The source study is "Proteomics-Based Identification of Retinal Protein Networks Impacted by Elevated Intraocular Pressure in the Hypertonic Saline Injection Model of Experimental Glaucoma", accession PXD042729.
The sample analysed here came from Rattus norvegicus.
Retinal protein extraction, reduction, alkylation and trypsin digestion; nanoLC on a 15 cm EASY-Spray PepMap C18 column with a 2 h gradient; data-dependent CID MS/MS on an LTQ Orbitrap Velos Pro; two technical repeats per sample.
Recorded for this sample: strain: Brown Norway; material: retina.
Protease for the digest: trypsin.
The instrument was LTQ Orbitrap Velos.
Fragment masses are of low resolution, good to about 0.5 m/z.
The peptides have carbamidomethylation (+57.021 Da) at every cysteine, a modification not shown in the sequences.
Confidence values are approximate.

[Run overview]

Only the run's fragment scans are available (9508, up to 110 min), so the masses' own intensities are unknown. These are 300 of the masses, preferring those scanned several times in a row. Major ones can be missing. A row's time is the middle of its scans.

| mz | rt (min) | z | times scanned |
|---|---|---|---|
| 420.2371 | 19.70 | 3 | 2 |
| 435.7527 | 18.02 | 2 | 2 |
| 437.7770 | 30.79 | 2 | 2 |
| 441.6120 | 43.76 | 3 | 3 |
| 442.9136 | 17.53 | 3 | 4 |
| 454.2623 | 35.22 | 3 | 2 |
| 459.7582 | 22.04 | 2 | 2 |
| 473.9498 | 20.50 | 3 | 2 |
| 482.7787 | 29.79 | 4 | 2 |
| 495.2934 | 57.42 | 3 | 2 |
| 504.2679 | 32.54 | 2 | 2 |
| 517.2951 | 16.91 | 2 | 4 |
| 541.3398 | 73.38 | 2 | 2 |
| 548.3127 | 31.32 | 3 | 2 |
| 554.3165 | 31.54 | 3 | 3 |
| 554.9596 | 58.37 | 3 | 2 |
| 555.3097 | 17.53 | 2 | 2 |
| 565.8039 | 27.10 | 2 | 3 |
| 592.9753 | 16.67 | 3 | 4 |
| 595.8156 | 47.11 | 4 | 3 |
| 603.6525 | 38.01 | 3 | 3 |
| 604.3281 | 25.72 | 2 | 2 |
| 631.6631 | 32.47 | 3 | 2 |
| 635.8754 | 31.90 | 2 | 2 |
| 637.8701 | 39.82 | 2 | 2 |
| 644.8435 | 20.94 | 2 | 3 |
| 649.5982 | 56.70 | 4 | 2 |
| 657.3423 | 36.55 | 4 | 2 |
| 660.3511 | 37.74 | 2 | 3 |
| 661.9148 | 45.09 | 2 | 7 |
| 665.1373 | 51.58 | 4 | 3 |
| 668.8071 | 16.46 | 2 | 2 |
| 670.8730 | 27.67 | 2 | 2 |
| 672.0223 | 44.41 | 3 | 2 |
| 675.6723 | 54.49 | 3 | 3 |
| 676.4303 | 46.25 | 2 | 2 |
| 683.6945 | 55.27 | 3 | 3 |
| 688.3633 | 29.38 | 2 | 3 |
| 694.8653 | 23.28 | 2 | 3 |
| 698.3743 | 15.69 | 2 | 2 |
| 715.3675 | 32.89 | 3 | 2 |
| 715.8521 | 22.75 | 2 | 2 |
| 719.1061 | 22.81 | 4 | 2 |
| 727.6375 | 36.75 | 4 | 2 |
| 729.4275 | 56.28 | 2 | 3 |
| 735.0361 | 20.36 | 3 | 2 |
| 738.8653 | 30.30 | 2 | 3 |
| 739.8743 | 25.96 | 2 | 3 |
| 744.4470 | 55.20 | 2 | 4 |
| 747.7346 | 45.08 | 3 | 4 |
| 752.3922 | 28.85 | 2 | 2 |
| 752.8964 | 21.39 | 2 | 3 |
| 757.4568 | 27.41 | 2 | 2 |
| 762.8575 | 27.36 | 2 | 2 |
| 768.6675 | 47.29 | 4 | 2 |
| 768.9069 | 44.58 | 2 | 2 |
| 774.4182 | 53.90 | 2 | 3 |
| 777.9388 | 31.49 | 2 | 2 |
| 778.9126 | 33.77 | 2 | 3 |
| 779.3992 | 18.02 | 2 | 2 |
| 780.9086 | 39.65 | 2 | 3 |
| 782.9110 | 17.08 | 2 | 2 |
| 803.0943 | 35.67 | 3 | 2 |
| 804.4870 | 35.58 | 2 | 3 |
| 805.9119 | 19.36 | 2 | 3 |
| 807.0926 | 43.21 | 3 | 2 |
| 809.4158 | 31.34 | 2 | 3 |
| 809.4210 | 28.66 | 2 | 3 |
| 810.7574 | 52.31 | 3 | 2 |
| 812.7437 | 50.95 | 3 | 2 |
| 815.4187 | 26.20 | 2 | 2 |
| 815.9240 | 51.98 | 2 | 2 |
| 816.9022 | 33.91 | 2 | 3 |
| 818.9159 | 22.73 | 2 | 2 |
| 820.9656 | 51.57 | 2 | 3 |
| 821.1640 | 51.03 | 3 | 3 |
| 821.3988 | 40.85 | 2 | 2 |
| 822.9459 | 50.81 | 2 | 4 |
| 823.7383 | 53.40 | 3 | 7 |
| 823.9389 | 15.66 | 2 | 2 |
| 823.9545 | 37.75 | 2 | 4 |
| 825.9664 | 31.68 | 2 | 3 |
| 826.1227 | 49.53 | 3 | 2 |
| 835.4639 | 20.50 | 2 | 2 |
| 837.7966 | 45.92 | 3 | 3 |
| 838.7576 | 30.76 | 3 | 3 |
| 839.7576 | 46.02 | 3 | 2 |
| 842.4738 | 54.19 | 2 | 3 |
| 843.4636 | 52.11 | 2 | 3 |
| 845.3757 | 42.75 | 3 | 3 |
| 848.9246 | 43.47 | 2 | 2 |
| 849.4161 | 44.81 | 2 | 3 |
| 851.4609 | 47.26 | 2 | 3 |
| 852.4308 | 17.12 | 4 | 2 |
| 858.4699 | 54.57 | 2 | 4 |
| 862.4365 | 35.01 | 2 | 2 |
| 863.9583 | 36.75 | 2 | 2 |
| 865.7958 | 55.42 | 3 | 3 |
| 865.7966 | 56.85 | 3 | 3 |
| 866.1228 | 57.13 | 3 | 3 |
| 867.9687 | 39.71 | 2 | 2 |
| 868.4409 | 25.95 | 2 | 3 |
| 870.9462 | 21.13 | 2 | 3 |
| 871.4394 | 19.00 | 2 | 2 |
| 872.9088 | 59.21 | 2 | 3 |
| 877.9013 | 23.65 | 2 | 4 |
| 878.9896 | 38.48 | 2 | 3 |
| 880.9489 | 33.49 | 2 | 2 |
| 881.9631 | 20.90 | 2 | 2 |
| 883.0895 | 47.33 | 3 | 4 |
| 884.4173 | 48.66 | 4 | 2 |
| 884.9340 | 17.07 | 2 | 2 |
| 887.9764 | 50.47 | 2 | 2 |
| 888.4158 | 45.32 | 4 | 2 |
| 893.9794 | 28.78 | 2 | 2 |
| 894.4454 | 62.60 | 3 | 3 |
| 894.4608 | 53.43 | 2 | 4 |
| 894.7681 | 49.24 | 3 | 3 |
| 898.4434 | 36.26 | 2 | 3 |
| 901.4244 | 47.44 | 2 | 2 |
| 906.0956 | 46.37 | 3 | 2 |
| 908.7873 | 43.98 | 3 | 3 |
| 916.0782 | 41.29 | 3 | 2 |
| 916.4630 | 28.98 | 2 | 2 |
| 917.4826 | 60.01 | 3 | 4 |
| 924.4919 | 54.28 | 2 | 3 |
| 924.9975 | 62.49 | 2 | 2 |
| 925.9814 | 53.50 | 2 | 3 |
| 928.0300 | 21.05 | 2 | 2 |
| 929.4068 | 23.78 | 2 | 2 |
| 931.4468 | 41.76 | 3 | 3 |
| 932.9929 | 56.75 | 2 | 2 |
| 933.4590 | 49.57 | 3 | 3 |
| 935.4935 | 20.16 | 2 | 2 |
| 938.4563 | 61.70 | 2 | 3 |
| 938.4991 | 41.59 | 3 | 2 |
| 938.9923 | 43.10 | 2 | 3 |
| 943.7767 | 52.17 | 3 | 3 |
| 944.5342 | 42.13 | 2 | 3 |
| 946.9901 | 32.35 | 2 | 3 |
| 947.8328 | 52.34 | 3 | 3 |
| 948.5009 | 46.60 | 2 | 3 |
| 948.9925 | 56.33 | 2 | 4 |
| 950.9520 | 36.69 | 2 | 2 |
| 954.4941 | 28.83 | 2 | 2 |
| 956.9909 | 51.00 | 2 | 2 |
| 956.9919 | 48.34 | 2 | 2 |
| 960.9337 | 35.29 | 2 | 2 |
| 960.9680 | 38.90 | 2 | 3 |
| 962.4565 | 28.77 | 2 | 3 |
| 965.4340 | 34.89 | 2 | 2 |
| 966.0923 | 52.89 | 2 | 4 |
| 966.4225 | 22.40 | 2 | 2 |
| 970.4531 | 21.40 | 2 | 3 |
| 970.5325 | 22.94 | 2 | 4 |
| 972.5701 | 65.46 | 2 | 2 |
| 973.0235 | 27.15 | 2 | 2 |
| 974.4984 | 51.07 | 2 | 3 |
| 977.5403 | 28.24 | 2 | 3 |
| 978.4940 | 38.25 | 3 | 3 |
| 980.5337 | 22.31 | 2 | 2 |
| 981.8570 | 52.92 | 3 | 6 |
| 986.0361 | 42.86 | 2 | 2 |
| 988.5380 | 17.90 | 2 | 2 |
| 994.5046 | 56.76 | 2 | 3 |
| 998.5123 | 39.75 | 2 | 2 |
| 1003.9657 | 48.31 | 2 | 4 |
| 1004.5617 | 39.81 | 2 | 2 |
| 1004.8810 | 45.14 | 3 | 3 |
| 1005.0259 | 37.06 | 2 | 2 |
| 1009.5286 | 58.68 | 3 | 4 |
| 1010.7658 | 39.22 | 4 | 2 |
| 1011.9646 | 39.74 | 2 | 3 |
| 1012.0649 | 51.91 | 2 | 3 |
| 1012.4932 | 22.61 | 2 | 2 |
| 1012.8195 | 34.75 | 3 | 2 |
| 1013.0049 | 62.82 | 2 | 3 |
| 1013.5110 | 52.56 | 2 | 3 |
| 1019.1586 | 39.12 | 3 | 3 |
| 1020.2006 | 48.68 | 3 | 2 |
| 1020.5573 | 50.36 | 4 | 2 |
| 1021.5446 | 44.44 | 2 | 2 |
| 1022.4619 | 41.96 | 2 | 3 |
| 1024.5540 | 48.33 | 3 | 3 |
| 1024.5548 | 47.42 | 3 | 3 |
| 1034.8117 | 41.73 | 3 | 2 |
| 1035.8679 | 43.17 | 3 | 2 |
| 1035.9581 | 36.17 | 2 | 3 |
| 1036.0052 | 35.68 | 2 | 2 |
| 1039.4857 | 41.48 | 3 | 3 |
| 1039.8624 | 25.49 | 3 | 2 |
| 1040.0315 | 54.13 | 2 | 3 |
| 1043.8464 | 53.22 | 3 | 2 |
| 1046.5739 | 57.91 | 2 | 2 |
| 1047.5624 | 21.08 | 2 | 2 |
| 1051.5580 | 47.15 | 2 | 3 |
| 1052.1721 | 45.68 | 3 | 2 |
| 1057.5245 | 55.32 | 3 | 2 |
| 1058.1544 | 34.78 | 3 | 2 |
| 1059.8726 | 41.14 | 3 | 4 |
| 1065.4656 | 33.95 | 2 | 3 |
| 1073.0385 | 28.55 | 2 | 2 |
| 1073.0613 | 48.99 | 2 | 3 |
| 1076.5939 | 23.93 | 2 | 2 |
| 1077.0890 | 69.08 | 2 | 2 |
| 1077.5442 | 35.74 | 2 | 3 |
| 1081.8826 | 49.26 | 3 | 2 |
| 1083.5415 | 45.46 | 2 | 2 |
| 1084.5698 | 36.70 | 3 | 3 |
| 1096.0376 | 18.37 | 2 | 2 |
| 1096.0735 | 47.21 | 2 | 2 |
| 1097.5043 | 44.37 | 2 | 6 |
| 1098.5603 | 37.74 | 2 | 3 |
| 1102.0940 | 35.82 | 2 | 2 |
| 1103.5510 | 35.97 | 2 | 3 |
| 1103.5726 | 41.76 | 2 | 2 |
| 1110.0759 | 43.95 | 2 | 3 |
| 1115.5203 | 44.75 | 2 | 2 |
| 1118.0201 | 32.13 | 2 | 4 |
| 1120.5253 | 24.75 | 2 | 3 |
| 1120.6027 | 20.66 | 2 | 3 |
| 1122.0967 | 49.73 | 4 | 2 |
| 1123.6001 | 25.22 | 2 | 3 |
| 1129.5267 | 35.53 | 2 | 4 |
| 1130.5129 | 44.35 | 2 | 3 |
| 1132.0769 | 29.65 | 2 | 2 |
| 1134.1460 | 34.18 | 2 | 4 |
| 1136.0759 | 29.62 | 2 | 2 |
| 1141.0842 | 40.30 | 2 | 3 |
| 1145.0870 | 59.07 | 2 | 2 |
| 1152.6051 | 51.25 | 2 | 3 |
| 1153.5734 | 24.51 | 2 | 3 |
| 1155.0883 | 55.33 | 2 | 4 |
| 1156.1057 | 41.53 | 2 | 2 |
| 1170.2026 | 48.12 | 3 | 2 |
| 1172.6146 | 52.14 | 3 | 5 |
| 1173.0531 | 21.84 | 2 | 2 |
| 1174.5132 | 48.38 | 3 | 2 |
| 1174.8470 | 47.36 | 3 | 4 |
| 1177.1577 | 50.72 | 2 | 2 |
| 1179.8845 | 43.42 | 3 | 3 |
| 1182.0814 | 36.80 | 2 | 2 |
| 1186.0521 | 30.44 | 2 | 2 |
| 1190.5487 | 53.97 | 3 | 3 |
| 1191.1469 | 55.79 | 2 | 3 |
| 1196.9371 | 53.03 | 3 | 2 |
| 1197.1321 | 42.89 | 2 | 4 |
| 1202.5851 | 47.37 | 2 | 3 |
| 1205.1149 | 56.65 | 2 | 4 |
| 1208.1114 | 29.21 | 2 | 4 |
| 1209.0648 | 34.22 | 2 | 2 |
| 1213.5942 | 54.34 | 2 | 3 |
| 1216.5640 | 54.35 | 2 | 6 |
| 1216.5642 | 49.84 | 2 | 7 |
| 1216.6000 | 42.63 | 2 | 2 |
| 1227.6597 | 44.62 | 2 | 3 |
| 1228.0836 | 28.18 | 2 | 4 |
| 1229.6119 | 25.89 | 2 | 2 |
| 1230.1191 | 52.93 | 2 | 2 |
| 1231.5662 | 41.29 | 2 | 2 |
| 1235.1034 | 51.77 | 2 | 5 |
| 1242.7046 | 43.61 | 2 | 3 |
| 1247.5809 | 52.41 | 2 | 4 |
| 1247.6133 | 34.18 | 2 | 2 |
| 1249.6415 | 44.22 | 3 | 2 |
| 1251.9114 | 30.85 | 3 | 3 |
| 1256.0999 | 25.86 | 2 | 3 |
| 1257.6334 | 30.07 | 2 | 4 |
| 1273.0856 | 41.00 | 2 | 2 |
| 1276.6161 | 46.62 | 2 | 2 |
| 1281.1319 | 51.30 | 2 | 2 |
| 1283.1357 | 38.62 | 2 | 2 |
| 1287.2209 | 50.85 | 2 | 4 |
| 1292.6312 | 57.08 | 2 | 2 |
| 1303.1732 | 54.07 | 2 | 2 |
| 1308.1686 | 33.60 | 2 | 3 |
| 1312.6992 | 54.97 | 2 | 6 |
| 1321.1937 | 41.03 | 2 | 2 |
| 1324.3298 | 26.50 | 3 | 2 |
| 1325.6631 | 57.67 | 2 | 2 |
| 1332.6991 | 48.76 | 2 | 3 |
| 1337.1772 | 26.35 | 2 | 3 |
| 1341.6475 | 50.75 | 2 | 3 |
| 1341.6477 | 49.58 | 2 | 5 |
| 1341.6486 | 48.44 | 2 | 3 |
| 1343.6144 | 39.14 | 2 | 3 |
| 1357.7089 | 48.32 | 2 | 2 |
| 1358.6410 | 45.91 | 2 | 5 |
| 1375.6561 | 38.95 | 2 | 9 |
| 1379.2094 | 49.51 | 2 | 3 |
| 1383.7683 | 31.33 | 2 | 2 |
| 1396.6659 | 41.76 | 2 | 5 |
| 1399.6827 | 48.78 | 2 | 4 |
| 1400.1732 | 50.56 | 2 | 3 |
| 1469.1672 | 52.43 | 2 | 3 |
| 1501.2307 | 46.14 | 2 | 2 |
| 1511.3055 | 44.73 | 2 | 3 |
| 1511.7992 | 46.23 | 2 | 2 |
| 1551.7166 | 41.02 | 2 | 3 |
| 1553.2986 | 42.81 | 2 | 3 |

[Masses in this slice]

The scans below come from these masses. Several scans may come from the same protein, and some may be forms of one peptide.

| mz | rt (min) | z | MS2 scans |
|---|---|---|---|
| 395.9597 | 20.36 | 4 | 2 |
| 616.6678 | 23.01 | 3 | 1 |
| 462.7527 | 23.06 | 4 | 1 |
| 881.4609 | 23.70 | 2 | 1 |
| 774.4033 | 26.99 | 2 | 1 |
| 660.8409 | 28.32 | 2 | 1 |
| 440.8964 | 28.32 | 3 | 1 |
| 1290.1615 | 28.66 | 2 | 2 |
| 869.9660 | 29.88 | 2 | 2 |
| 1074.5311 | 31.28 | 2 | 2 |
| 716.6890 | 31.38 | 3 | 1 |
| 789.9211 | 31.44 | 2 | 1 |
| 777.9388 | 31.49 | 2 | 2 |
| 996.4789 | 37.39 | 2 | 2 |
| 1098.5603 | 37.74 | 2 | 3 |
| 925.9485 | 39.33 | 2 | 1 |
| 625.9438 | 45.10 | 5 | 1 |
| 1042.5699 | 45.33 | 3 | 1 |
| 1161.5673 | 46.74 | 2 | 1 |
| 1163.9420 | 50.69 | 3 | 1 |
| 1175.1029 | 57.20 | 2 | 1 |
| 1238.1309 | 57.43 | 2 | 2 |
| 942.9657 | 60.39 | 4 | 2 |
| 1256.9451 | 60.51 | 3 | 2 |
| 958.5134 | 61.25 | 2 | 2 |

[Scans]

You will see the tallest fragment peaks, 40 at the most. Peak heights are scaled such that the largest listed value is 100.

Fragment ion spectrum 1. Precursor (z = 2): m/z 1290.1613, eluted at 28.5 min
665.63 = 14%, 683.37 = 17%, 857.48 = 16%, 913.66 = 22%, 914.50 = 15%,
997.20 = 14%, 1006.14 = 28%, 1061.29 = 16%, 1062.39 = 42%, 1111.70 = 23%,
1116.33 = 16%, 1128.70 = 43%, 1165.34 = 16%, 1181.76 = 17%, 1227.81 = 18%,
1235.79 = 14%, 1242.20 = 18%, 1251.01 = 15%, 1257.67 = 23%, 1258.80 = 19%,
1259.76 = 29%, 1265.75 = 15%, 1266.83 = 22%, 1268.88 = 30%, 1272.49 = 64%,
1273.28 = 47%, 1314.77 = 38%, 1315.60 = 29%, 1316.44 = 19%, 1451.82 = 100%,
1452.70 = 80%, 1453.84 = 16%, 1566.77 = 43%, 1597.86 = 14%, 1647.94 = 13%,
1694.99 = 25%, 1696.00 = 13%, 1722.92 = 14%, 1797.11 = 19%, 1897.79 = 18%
Peak assignments: y7 at 857.48, y11 at 1257.67, y12 at 1314.77, y13 at 1451.82, y14 at 1566.77, y15 at 1694.99, b6 at 683.37, b10 at 1128.70, b11 at 1265.75, b16 at 1722.92, y21-H2O^2 at 1181.76, b6-H2O at 665.63, b10-NH3 at 1111.70, b15-H2O at 1647.94, y11 13C at 1258.80, y12 13C at 1315.60, y13 13C at 1452.70, y15 13C at 1696.00
Best hit: AQLEQLTTKDHGPVFGPCSQLPR, probable
Protein: Retinaldehyde-binding protein 1 (Rlbp1, A6JC48)

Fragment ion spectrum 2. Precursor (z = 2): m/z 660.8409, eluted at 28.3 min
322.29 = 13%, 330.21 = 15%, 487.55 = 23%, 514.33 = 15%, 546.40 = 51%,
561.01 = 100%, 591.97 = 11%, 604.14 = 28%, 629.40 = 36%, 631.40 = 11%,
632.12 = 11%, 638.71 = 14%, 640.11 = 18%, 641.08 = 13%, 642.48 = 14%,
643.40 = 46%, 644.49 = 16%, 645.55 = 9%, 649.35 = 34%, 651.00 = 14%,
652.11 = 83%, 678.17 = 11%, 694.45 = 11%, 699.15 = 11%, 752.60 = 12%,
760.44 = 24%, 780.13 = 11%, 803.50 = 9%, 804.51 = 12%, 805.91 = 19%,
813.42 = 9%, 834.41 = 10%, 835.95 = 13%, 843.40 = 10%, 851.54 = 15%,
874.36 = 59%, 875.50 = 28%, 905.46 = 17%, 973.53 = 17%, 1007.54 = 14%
Peak assignments: y2 at 322.29, y4 at 546.40, y6 at 760.44, y7 at 874.36, y8 at 973.53, y8^2 at 487.55, y9^2 at 561.01, b3-H2O at 330.21, b6-H2O at 642.48, prec-H2O^2 at 652.11, y7 13C at 875.50
Best hit: LSFVNVDSHFR, secure
Protein: Alpha-2-macroglobulin (A2m, P06238)

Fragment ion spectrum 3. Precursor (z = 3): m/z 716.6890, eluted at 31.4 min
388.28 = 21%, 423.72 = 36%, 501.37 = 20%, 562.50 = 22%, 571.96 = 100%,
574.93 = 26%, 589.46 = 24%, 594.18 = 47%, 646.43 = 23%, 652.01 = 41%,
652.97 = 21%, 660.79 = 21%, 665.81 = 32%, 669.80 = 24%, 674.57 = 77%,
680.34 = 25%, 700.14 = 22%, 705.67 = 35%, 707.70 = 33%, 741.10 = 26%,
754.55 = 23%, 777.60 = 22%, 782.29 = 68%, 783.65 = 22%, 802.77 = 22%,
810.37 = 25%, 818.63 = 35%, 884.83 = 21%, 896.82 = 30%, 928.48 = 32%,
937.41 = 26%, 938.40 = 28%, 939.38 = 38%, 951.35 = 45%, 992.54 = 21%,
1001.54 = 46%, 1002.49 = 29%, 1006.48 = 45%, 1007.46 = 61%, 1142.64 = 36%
Peak assignments: y3 at 388.28, y4 at 501.37, y7 at 818.63, y10 at 1142.64, y10^2 at 571.96, y11^2 at 652.01, b5 at 646.43, b7^2 at 423.72, b8 at 1006.48, b11^2 at 665.81, b16^2 at 937.41, b17^2 at 1001.54, b17-H2O^2 at 992.54
Best hit: RCELSAECPNLTESLLQK, probable
Protein: Beta-crystallin B3 (Crybb3, P02524)

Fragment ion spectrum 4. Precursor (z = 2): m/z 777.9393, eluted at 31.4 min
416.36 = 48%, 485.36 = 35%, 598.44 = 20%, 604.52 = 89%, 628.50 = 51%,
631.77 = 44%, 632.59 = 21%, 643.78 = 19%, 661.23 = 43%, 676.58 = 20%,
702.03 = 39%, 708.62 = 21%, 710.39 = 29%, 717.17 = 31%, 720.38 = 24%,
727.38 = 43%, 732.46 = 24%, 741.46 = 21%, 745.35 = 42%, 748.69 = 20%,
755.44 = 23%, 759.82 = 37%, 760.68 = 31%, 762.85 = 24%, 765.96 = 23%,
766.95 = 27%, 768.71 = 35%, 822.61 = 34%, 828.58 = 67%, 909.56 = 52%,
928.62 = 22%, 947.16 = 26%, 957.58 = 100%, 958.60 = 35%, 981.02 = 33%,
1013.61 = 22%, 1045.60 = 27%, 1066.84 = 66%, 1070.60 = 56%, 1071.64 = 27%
Peak assignments: y3 at 416.36, y5 at 628.50, y6 at 741.46, y7 at 828.58, y8 at 957.58, y9 at 1070.60, y10^2 at 604.52, y11^2 at 661.23, b4 at 485.36, b5 at 598.44, b6 at 727.38, b8-H2O at 909.56, prec-H2O^2 at 768.71, y8 13C at 958.60, y9 13C at 1071.64
Best hit: SFLHLESLPDKLR, secure
Protein: Alpha-2-macroglobulin (A2m, P06238)

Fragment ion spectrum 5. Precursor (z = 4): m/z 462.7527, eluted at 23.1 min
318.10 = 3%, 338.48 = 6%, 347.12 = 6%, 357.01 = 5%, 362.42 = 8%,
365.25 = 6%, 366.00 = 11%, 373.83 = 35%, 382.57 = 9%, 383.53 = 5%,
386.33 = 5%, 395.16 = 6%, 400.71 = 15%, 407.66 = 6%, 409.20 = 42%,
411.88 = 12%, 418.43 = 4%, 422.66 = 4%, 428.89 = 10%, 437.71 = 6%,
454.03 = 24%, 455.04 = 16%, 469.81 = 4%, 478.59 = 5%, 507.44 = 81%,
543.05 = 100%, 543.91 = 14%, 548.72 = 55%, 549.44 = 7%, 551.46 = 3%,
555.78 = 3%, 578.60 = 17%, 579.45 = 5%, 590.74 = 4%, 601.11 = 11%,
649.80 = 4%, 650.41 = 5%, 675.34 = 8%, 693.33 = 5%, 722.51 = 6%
Peak assignments: y9^2 at 507.44, y10^2 at 543.05, y11^2 at 578.60, y12^3 at 428.89, y15^3 at 548.72, b6 at 693.33, b6-H2O at 675.34, b8-H2O^2 or a4 at 409.20
Best hit: GFTMQQAAGLRPSDLKK, secure
Protein: Retinaldehyde-binding protein 1 (Rlbp1, A6JC48)

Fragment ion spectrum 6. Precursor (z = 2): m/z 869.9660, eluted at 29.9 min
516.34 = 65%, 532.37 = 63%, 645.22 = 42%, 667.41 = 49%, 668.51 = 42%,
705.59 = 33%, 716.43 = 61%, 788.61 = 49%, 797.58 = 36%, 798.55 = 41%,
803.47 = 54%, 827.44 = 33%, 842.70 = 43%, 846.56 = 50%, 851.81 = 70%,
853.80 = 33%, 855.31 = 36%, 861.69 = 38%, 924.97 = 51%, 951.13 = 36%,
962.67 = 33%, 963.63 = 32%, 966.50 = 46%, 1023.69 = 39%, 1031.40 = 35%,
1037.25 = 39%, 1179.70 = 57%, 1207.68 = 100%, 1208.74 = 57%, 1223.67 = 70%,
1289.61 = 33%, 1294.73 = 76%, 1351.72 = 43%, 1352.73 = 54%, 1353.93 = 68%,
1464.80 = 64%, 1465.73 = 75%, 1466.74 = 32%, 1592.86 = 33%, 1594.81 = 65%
Peak assignments: y5 at 532.37, y9 at 1023.69, y11 at 1223.67, y12 at 1352.73, b4 at 516.34, b6 at 716.43, b7 at 803.47, b8 at 966.50, b10 at 1207.68, b11 at 1294.73, b12 at 1351.72, b13 at 1464.80, b14 at 1592.86, b10 13C at 1208.74
Best hit: MRVESLSYQLSGLQK, secure
Protein: Lamin B2 (Lmnb2, A0A8I5ZMS1)

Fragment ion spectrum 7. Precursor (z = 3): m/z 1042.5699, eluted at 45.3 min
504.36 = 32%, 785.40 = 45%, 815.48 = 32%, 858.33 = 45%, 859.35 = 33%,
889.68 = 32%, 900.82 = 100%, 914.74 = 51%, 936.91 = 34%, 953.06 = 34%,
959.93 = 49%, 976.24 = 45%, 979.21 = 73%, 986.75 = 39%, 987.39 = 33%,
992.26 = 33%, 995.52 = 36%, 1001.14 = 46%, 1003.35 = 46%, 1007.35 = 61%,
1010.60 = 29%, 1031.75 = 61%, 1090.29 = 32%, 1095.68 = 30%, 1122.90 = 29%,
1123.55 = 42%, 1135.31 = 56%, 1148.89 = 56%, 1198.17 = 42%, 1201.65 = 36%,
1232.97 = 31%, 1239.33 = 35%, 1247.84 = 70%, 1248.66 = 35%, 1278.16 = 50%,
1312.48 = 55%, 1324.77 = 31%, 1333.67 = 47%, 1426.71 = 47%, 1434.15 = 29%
Peak assignments: y4 at 504.36, y18^2 at 1135.31, y21^2 at 1333.67, y21^3 at 889.68, b9 at 1122.90, b12^2 at 785.40, b13^2 at 858.33, b15^2 at 959.93, b18^2 at 1148.89, b19^2 at 1198.17, b20^2 at 1247.84, b23^2 at 1434.15
Best hit: FKAIHFIHQPWYFTTTYNVVKPFLK, probable
Protein: Retinaldehyde-binding protein 1 (Rlbp1, A6JC48)

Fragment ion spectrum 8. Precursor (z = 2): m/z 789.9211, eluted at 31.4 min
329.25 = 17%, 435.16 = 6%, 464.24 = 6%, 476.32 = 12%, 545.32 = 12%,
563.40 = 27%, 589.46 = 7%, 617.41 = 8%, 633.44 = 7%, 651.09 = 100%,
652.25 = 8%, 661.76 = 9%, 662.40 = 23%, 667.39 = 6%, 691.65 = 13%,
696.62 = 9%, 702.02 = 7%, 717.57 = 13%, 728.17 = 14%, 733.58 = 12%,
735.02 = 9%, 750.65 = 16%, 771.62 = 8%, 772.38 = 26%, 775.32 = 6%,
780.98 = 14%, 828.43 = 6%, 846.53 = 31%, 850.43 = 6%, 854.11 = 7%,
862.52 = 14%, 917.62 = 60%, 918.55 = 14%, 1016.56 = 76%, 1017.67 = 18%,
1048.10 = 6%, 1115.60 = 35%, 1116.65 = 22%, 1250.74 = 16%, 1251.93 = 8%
Peak assignments: y3 at 329.25, y4 at 476.32, y5 at 589.46, y6 at 717.57, y7 at 846.53, y8 at 917.62, y9 at 1016.56, y10 at 1115.60, y12^2 at 651.09, b4 at 464.24, b5 at 563.40, b6 at 662.40, b7 at 733.58, b8 at 862.52, b11 at 1250.74, y7-H2O at 828.43, b5-H2O at 545.32, prec-H2O^2 at 780.98, y8 13C at 918.55, y9 13C at 1017.67, y10 13C at 1116.65, b11 13C at 1251.93
Best hit: YDGKVVAEQLFGPR, secure
Protein: Retinaldehyde-binding protein 1 (Rlbp1, A6JC48)

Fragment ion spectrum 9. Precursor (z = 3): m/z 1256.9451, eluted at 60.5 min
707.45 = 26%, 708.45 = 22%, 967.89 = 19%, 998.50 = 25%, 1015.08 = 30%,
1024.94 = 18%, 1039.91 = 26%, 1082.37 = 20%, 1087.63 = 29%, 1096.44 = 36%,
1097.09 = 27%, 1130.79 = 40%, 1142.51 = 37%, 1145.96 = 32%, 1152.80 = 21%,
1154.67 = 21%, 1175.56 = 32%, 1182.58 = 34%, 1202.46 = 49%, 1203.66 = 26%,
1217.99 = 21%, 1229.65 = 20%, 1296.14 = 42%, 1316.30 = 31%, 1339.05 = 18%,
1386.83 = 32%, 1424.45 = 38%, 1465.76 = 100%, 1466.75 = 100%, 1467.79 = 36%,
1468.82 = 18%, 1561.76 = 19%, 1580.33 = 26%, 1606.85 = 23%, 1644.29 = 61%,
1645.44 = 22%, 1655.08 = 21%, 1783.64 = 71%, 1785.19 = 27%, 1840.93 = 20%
Peak assignments: y6 at 707.45, y11 at 1182.58, y14 at 1465.76, y18^2 at 967.89, y20^2 at 1082.37, b9 at 998.50, b11 at 1202.46, b14 at 1606.85, b18^2 at 1039.91, b20^2 at 1152.80, b26^2 at 1424.45, b29^2 at 1580.33, b32^2 at 1783.64, y15-NH3 at 1561.76, y30^3 or b19^2 at 1096.44, b11 13C at 1203.66, y14 13C at 1466.75
Best hit: VFVHGDDLDGFFQEIDENILPADFGGTLPKYDGK, probable
Protein: Retinaldehyde-binding protein 1 (Rlbp1, A6JC48)

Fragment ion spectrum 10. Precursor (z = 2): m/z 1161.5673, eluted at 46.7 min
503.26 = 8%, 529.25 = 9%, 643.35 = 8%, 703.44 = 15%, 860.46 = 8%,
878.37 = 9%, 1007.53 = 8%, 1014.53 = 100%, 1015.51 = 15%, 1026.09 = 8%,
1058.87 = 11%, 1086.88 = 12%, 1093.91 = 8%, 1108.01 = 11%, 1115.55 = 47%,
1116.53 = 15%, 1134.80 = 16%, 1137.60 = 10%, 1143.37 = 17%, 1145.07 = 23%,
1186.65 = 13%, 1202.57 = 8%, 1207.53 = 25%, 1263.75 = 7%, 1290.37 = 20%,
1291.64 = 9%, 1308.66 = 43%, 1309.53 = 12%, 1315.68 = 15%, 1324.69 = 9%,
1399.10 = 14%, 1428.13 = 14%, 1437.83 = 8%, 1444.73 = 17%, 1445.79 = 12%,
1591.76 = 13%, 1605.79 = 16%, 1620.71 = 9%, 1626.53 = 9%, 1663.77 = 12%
Peak assignments: y5 at 503.26, y7 at 703.44, y10 at 1014.53, y11 at 1115.55, y12 at 1186.65, y13 at 1315.68, y14 at 1444.73, y15 at 1591.76, y19^2 at 1026.09, b5 at 529.25, b8 at 878.37, b9 at 1007.53, b11 at 1207.53, b12 at 1308.66, b6-NH3 at 643.35, b8-H2O at 860.46, b12-NH3 at 1291.64, y10 13C at 1015.51, y11 13C at 1116.53, b12 13C at 1309.53, y14 13C at 1445.79
Best hit: SLAQEMAFEEATPVDSLGGEKI, probable
Protein: Dickkopf-related protein 3 (Q9ES33)

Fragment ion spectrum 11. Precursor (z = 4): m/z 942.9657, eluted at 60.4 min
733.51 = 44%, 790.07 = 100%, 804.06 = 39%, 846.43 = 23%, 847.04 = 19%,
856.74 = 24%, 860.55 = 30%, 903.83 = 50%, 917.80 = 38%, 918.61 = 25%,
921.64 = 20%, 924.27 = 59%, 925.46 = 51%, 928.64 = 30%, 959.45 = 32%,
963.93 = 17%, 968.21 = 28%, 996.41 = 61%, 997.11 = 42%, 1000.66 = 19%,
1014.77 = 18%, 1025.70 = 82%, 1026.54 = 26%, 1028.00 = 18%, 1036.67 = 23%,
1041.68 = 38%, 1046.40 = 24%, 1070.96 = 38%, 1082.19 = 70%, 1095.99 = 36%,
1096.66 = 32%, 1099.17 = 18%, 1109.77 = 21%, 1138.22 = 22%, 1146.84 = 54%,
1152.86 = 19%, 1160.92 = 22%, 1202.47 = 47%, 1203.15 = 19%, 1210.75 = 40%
The same neutral mass as scan 9, in a different charge state and at about the same time. Recurring here: that scan's b11, b20^2, y18^2 and y20^2.
Peak assignments: y8 at 921.64, y16^2 at 846.43, y17^2 at 903.83, y18^2 at 968.21, y19^2 at 1025.70, y20^2 at 1082.19, y21^2 at 1146.84, y22^2 at 1210.75, y23^3 at 856.74, y27^3 at 1000.66, b11 at 1202.47, b14^2 at 804.06, b15^2 at 860.55, b19^2 at 1095.99, b20^2 at 1152.86
Best hit: VFVHGDDLDGFFQEIDENILPADFGGTLPKYDGK, probable
Protein: Retinaldehyde-binding protein 1 (Rlbp1, A6JC48)

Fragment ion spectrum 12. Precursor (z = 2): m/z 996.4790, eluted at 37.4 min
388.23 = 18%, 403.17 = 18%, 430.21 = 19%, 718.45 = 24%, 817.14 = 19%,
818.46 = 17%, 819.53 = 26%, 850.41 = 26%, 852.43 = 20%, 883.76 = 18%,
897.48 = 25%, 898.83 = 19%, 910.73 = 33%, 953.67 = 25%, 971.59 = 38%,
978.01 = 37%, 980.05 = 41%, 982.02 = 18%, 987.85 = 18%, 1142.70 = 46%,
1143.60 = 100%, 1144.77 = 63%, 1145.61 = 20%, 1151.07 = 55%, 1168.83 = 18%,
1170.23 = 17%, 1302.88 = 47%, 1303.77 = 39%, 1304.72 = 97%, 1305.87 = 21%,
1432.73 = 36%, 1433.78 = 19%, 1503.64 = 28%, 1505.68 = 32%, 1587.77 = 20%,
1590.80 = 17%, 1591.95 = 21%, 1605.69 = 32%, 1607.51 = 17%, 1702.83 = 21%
Compared with scan 3, this peptide measures about 156.10 Da lighter. The peaks in common include that scan's y3, y7 and y10. Shifted by that mass: scan 3's b8 to 850.41 (b7 here).
Peak assignments: y3 at 388.23, y7 at 818.46, y10 at 1142.70, y11 at 1302.88, y15 at 1702.83, y15^2 at 852.43, b3 at 403.17, b7 at 850.41, b14-NH3 at 1587.77, prec-H2O^2 at 987.85, y11 13C at 1303.77
Best hit: CELSAECPNLTESLLQK, probable
Protein: Beta-crystallin B3 (Crybb3, P02524)

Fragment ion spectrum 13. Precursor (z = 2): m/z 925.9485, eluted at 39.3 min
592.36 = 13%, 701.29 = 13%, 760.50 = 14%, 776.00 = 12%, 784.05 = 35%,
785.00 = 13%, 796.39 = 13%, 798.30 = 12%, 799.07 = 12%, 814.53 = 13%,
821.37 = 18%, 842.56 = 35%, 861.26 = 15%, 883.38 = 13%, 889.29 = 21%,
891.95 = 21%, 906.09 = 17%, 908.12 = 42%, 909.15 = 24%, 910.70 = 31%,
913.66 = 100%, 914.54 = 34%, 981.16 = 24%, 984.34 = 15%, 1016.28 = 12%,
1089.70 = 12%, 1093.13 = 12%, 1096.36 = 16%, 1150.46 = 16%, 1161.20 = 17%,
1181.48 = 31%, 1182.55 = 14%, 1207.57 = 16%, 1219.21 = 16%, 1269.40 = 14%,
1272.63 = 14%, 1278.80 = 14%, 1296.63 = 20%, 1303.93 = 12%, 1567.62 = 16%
Peak assignments: y7 at 910.70, y10 at 1181.48, y11 at 1296.63, y10 13C at 1182.55
Best hit: APSWIDTGLSEMRMEK, probable
Protein: Alpha-crystallin B chain (Cryab, P23928)

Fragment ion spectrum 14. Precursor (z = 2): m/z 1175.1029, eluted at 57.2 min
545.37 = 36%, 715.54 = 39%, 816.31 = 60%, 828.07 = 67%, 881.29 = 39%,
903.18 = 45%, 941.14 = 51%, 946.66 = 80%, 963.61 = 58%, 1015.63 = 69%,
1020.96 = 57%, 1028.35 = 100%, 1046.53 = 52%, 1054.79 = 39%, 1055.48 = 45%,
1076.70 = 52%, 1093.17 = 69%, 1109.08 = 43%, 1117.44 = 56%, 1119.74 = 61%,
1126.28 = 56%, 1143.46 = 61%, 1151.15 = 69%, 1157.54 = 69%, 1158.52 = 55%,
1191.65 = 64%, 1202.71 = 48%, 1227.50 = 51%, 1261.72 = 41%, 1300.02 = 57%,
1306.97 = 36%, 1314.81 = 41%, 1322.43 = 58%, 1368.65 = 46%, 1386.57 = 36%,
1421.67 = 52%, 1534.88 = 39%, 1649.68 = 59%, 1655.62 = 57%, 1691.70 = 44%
Peak assignments: y5 at 545.37, y7 at 715.54, y9 at 963.61, y10 at 1076.70, y11 at 1191.65, y18^2 at 946.66, y19^2 at 1028.35, b12 at 1386.57, b15 at 1691.70, b12-H2O at 1368.65, b7 or y8 at 816.31, y17^2 or b16^2 at 903.18
Best hit: MYYSGVDLTKDIFTGLIGPMK, secure
Protein: Ceruloplasmin (Cp, P13635)

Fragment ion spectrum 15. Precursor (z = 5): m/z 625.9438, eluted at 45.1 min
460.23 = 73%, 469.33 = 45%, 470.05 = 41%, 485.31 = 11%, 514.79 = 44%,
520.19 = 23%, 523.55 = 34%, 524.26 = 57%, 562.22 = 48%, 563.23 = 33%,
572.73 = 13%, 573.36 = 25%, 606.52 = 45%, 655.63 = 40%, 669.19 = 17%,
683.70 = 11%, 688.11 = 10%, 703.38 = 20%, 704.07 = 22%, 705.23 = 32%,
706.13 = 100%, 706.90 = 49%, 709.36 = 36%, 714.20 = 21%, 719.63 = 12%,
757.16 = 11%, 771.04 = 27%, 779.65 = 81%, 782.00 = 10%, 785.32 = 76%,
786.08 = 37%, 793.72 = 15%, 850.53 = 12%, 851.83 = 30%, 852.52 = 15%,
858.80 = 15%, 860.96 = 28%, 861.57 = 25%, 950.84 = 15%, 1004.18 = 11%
Peak assignments: y12^2 at 706.13, y13^2 at 779.65, y13^3 at 520.19, y14^2 at 860.96, b4 at 460.23, b11^2 at 703.38, b12^2 at 785.32, b13^2 at 858.80, b14^3 at 606.52
Best hit: FKAIHFIHQPWYFTTTYNVVKPFLK, probable
Protein: Retinaldehyde-binding protein 1 (Rlbp1, A6JC48)

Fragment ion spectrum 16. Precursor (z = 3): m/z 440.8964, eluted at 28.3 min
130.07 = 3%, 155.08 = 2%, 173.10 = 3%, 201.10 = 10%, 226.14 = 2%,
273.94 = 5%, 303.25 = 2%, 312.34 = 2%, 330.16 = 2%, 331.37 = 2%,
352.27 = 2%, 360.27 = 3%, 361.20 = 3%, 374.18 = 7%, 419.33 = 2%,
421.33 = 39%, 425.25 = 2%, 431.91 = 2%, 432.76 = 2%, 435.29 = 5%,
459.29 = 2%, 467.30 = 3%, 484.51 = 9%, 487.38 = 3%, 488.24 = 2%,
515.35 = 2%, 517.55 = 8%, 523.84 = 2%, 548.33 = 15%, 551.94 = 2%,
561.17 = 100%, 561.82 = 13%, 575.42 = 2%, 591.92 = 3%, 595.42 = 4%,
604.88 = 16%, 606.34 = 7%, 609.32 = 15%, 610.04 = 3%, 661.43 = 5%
Peak assignments: y3 at 459.29, y5 at 661.43, y8^2 at 487.38, b2 at 201.10, b3-H2O at 330.16, a2 at 173.10, b5 or y9^2 at 561.17
Best hit: LSFVNVDSHFR, probable
Protein: Alpha-2-macroglobulin (A2m, P06238)

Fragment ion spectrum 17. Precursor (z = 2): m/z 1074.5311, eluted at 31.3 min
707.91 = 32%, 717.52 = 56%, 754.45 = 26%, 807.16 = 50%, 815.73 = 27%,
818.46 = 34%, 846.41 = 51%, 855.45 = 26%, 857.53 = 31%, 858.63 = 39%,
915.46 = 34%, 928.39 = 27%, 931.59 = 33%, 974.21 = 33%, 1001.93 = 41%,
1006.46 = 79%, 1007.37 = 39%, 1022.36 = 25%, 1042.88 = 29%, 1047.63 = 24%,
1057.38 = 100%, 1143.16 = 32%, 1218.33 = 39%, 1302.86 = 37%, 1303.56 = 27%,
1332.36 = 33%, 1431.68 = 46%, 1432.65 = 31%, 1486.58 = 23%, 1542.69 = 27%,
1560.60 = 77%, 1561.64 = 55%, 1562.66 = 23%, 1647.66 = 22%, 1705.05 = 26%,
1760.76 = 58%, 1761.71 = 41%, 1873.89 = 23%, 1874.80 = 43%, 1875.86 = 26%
Relative to scan 12, the neutral mass is about 156.10 Da heavier. The peaks in common include scan 12's y7 and y11. Moved by the same mass: scan 12's b7 to 1006.46 (b8 here).
Peak assignments: y7 at 818.46, y8 at 931.59, y11 at 1302.86, b7 at 846.41, b8 at 1006.46, b13 at 1560.60, b14 at 1647.66, b15 at 1760.76, b16 at 1873.89, b13-H2O at 1542.69, y6 or b6 at 717.52, y12 or b12 at 1431.68, b8 13C at 1007.37, b13 13C at 1561.64, b15 13C at 1761.71
Best hit: RCELSAECPNLTESLLQK, secure
Protein: Beta-crystallin B3 (Crybb3, P02524)

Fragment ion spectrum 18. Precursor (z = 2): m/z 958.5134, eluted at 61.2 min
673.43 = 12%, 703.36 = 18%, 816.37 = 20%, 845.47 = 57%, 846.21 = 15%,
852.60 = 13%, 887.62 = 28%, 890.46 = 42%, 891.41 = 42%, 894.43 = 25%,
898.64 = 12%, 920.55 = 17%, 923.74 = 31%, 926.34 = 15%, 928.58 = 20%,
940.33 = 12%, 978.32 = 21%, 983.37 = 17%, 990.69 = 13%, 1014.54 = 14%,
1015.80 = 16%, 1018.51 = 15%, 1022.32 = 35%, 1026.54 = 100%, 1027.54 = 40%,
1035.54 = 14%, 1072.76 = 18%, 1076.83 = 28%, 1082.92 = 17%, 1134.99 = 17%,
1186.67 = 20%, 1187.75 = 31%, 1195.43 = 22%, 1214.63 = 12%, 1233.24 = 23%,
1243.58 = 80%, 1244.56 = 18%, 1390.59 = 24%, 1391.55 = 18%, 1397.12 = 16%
Peak assignments: y6 at 703.36, y7 at 816.37, y9 at 1026.54, y10 at 1186.67, y11 at 1243.58, y12 at 1390.59, y14^2 at 845.47, b5 at 673.43, b7 at 890.46, y9 13C at 1027.54, y11 13C at 1244.56, y12 13C at 1391.55
Best hit: LLWLFGCPLLQDDVAR, probable
Protein: Phosphoribosylformylglycinamidine synthase (Pfas, D4AB17)

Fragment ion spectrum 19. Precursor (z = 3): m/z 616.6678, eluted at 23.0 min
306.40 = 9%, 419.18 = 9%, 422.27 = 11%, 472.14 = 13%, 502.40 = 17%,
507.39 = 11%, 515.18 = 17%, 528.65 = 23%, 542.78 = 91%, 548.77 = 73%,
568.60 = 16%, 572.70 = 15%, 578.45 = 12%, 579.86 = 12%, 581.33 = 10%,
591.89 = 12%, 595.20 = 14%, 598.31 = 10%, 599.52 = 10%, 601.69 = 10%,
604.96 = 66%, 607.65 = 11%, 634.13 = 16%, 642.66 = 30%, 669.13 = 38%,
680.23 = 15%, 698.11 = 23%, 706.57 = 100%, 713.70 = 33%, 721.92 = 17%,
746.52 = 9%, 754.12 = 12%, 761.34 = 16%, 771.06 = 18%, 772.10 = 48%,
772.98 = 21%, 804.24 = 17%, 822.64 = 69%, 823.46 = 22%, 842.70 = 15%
Same neutral mass as scan 5, at another charge and at about the same time. Shared peaks include scan 5's y9^2, y10^2, y11^2 and y15^3.
Peak assignments: y9^2 at 507.39, y10^2 at 542.78, y11^2 at 578.45, y12^2 at 642.66, y13^2 at 706.57, y14^2 at 772.10, y14^3 at 515.18, y15^2 at 822.64, y15^3 at 548.77, b11^2 at 581.33, b4-H2O at 419.18
Best hit: GFTMQQAAGLRPSDLKK, secure
Protein: Retinaldehyde-binding protein 1 (Rlbp1, A6JC48)

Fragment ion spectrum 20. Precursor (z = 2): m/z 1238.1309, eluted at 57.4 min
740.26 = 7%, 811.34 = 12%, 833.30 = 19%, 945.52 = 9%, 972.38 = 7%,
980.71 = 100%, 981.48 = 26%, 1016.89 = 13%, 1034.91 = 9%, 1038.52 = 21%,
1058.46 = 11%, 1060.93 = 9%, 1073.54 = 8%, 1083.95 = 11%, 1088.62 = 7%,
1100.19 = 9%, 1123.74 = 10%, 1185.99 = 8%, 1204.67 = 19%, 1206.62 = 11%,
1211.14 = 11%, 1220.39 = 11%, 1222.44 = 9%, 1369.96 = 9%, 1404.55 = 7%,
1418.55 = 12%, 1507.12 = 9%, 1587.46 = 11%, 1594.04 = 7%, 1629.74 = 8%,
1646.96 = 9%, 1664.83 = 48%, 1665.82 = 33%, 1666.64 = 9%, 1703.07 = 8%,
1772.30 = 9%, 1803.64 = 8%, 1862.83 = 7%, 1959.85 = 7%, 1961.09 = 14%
Peak assignments: y8 at 945.52, y9 at 1058.46, y15 at 1664.83, y17 at 1862.83, y18^2 at 980.71, y20^2 at 1073.54, b9 at 811.34, y15-H2O at 1646.96, b12-H2O at 1088.62, y15 13C at 1665.82
Best hit: SGQGDAPPTPPTPVDLDLDWVLGK, probable
Protein: Phosphoribosylformylglycinamidine synthase (Pfas, D4AB17)

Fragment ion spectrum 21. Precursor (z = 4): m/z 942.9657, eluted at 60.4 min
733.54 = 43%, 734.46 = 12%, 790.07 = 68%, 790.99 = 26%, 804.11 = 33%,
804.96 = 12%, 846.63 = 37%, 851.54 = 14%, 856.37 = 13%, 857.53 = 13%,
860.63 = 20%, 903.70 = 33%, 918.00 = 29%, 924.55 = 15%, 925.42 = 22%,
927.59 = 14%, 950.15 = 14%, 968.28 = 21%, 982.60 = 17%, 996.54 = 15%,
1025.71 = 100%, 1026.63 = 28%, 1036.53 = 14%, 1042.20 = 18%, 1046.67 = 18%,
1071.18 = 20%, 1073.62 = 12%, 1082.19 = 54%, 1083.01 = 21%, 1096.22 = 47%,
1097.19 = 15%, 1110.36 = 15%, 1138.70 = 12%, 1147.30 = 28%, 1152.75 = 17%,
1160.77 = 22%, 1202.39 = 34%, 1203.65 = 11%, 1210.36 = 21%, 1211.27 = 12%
The same precursor as scan 11 and at about the same time. Shared peaks include scan 11's b15^2, b19^2, b20^2, y16^2, y17^2, y18^2, y19^2 and y20^2.
Peak assignments: y14^2 at 733.54, y15^2 at 790.07, y16^2 at 846.63, y17^2 at 903.70, y18^2 at 968.28, y19^2 at 1025.71, y20^2 at 1082.19, b14^2 at 804.11, b15^2 at 860.63, b16^2 at 918.00, b17^2 at 982.60, b19^2 at 1096.22, b20^2 at 1152.75
Best hit: VFVHGDDLDGFFQEIDENILPADFGGTLPKYDGK, probable
Protein: Retinaldehyde-binding protein 1 (Rlbp1, A6JC48)

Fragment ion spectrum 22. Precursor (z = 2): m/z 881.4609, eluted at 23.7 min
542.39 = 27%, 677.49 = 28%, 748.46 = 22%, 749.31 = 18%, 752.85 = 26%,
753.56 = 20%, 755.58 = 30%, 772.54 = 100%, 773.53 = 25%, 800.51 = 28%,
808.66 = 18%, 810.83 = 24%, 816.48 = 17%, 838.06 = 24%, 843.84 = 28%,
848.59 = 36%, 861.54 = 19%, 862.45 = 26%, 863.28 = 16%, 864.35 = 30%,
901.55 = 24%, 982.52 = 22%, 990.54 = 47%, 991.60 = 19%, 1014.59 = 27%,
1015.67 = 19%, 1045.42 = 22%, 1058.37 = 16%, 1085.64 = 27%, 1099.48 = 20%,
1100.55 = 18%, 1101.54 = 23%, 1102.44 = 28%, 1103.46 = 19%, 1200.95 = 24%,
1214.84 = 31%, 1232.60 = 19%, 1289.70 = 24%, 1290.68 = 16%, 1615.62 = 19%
Peak assignments: y7 at 772.54, y8 at 901.55, y9 at 1014.59, y10 at 1085.64, y11 at 1232.60, y12 at 1289.70, b7 at 677.49, b8 at 748.46, b9 at 861.54, b10 at 990.54, b16^2 at 808.66, y7 13C at 773.53, b10 13C at 991.60, y9 13C at 1015.67, y12 13C at 1290.68
Best hit: AADKSGFALEPSVENVK, secure
Protein: Protein phosphatase 1B (Ppm1b, P35815)

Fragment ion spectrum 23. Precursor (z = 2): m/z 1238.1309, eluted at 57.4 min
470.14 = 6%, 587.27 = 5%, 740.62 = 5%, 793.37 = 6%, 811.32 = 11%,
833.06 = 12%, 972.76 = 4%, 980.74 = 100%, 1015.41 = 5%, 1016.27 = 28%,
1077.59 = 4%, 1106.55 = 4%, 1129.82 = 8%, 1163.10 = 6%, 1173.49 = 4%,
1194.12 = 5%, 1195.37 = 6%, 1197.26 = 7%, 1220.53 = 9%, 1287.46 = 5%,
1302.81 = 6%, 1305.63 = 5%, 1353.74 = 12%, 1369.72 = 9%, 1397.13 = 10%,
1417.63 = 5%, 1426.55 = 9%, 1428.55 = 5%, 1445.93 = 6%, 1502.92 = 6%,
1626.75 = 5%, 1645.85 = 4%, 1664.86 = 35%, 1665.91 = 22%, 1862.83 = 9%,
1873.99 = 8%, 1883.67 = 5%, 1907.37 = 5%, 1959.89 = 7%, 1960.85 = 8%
Same precursor as scan 20 and at about the same time. Recurring here: that scan's b9, y15, y17 and y18^2.
Peak assignments: y10 at 1173.49, y12 at 1369.72, y15 at 1664.86, y15^2 at 833.06, y17 at 1862.83, y18 at 1959.89, y18^2 at 980.74, y19^2 at 1016.27, b9 at 811.32, b12 at 1106.55, b14 at 1302.81, b15 at 1417.63, b17 at 1645.85, b19 at 1873.99, b9-H2O at 793.37, y15 13C at 1665.91, y18 13C at 1960.85
Best hit: SGQGDAPPTPPTPVDLDLDWVLGK, probable
Protein: Phosphoribosylformylglycinamidine synthase (Pfas, D4AB17)

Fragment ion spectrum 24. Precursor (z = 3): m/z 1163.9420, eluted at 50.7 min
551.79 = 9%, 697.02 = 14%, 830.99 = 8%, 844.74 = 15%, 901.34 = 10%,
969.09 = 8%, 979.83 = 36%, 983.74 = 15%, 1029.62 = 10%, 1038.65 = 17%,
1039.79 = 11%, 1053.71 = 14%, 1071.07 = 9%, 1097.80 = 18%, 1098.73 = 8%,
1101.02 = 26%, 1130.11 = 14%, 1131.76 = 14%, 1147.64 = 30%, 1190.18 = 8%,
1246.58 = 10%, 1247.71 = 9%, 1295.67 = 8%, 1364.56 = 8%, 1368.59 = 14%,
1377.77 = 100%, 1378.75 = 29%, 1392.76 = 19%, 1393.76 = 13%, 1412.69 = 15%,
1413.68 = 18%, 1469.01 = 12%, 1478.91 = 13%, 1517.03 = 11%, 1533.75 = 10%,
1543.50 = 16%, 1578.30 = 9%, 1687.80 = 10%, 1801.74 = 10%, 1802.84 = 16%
Peak assignments: y9 at 983.74, y21^2 at 1029.62, y24^2 at 1190.18, y27^2 at 1377.77, y28^2 at 1413.68, y31^2 at 1578.30, b12 at 1295.67, b18 at 1801.74, b18^2 at 901.34, b22^2 at 1097.80, y29-H2O^2 at 1469.01, y20^2 or y29-H2O^3 at 979.83
Best hit: MGFAEEAPYDAIHVGAAAPVVPQ[Deamidated]ALIDQLKPGGR, uncertain or MGFAEEAPYDAIHVGAAAPVVPQALIDQ[Deamidated]LKPGGR, outside chance
Too few site-determining ions to place the modification firmly.
Protein: Protein-L-isoaspartate(D-aspartate) O-methyltransferase (Pcmt1, P22062), if the peptide is right

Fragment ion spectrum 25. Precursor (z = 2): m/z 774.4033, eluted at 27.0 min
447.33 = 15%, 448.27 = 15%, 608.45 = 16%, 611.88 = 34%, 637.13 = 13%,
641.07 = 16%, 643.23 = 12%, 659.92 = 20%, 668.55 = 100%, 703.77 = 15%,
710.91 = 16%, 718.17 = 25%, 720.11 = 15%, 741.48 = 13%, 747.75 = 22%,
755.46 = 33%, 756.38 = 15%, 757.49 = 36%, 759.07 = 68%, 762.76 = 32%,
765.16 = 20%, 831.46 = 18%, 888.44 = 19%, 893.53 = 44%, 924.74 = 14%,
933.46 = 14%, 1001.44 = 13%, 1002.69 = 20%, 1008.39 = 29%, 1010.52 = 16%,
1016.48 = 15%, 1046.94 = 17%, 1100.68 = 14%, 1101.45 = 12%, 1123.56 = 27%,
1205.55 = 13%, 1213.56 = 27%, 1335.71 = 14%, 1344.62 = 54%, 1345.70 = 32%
Peak assignments: y4 at 448.27, y5 at 608.45, y7 at 893.53, y7^2 at 447.33, y8 at 1008.39, y9 at 1123.56, y10^2 at 611.88, y11 at 1335.71, y11^2 at 668.55, y12^2 at 718.17, b9 at 1100.68, b10 at 1213.56, b11 at 1344.62, y10-NH3 at 1205.55, b11 13C at 1345.70
Best hit: IVLVDDRECLMGK, secure
Protein: Phosphoribosylformylglycinamidine synthase (Pfas, D4AB17)

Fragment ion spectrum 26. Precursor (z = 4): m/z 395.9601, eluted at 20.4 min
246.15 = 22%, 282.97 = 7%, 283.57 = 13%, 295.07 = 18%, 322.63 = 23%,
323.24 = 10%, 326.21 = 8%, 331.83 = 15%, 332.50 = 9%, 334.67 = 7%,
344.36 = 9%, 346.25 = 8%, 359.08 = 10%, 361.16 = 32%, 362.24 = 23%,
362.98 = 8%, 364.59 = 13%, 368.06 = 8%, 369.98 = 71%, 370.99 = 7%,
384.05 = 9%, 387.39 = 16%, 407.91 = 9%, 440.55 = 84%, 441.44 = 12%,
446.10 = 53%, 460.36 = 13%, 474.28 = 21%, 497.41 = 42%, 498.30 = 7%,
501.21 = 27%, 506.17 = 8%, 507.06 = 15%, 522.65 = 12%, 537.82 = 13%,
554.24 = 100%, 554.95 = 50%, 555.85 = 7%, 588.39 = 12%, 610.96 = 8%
Peak assignments: y2 at 246.15, y3 at 361.16, y4 at 474.28, y5 at 588.39, y6^2 at 344.36, b8^2 at 497.41, b9^2 at 554.24, b9^3 at 369.98, b10^2 at 610.96, b11^3 at 446.10
Best hit: MEKDRFSVNLDVK, secure
Protein: Alpha-crystallin B chain (Cryab, P23928)

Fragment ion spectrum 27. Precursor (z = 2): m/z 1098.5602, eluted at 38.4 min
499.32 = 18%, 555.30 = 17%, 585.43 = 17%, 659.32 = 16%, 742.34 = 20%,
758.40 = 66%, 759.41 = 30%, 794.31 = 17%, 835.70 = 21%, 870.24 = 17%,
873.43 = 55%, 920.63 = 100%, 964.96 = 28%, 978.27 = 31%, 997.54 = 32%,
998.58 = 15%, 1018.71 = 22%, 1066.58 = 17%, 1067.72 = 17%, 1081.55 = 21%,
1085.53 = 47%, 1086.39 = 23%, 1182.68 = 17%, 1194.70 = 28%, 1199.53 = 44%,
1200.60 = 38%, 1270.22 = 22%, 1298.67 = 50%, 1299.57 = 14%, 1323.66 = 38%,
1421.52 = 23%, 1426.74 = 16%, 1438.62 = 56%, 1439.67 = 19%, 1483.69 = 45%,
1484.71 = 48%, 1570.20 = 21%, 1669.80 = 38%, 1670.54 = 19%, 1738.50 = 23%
Peak assignments: y7 at 659.32, y8 at 758.40, y9 at 873.43, y11 at 1085.53, y12 at 1199.53, y13 at 1298.67, y14 at 1426.74, y15 at 1483.69, y16 at 1669.80, y16^2 at 835.70, y18^2 at 920.63, y19^2 at 978.27, b10 at 997.54, b13 at 1323.66, b14 at 1438.62, y20-H2O^2 at 1018.71, a6 at 499.32, a8 or y15^2 at 742.34, y8 13C at 759.41, b10 13C at 998.58, y11 13C at 1086.39, y12 13C at 1200.60, y13 13C at 1299.57, b14 13C at 1439.67, y15 13C at 1484.71
Best hit: AAVN[Deamidated]GLWGKVNPDDVGGEALGR, probable
Protein: Hemoglobin subunit beta-1 (Hbb, P02091) (or a close relative)

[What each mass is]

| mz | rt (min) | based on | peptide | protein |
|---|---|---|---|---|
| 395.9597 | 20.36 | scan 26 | MEKDRFSVNLDVK | Cryab |
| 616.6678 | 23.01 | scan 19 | GFTMQQAAGLRPSDLKK | Rlbp1 |
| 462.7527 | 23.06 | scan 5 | GFTMQQAAGLRPSDLKK | Rlbp1 |
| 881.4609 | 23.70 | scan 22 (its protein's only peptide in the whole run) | AADKSGFALEPSVENVK | Ppm1b (rests on one peptide) |
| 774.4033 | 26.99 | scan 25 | IVLVDDRECLMGK | Pfas |
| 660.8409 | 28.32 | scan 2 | LSFVNVDSHFR | A2m |
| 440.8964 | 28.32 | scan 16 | LSFVNVDSHFR | A2m |
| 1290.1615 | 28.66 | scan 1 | AQLEQLTTKDHGPVFGPCSQLPR | Rlbp1 |
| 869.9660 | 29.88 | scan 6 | MRVESLSYQLSGLQK | Lmnb2 |
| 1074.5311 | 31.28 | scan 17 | RCELSAECPNLTESLLQK | Crybb3 |
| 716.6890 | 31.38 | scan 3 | RCELSAECPNLTESLLQK | Crybb3 |
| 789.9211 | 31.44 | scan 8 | YDGKVVAEQLFGPR | Rlbp1 |
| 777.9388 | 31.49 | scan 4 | SFLHLESLPDKLR | A2m |
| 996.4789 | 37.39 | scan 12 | CELSAECPNLTESLLQK | Crybb3 |
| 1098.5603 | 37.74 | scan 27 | AAVN[Deamidated]GLWGKVNPDDVGGEALGR | Hbb (or a close relative) |
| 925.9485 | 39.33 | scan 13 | APSWIDTGLSEMRMEK | Cryab |
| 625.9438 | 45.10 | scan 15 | FKAIHFIHQPWYFTTTYNVVKPFLK | Rlbp1 |
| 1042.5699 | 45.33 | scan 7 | FKAIHFIHQPWYFTTTYNVVKPFLK | Rlbp1 |
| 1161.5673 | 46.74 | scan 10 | SLAQEMAFEEATPVDSLGGEKI | Dickkopf-related protein 3 (Q9ES33) |
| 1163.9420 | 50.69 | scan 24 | MGFAEEAPYDAIHVGAAAPVVPQ[Deamidated]ALIDQLKPGGR (uncertain) | Pcmt1, if the peptide is right |
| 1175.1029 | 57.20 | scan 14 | MYYSGVDLTKDIFTGLIGPMK | Cp |
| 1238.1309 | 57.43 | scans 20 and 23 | SGQGDAPPTPPTPVDLDLDWVLGK | Pfas |
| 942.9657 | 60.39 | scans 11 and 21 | VFVHGDDLDGFFQEIDENILPADFGGTLPKYDGK | Rlbp1 |
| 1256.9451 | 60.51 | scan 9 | VFVHGDDLDGFFQEIDENILPADFGGTLPKYDGK | Rlbp1 |
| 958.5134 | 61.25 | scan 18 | LLWLFGCPLLQDDVAR | Pfas |

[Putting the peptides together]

- Scans 1, 5, 7, 8, 9, 11, 15, 19 and 21: 5 peptides of Retinaldehyde-binding protein 1 (Rlbp1, A6JC48). These scans cover residues 20-42, 206-222, 235-259 and 266-309 of its 317 residues.
- Scans 2, 4 and 16: 2 peptides of Alpha-2-macroglobulin (A2m, P06238). These scans cover residues 353-363 and 460-472 of its 1472 residues.
- Scans 3, 12 and 17: 2 peptides of Beta-crystallin B3 (Crybb3, P02524). These scans cover residues 38-55 of its 211 residues.
- Scans 13 and 26: 2 peptides of Alpha-crystallin B chain (Cryab, P23928). These scans cover residues 57-82 of its 175 residues.
- Scans 18, 20, 23 and 25: 3 peptides of Phosphoribosylformylglycinamidine synthase (Pfas, D4AB17). These scans cover residues 60-75 and 598-634 of its 1337 residues.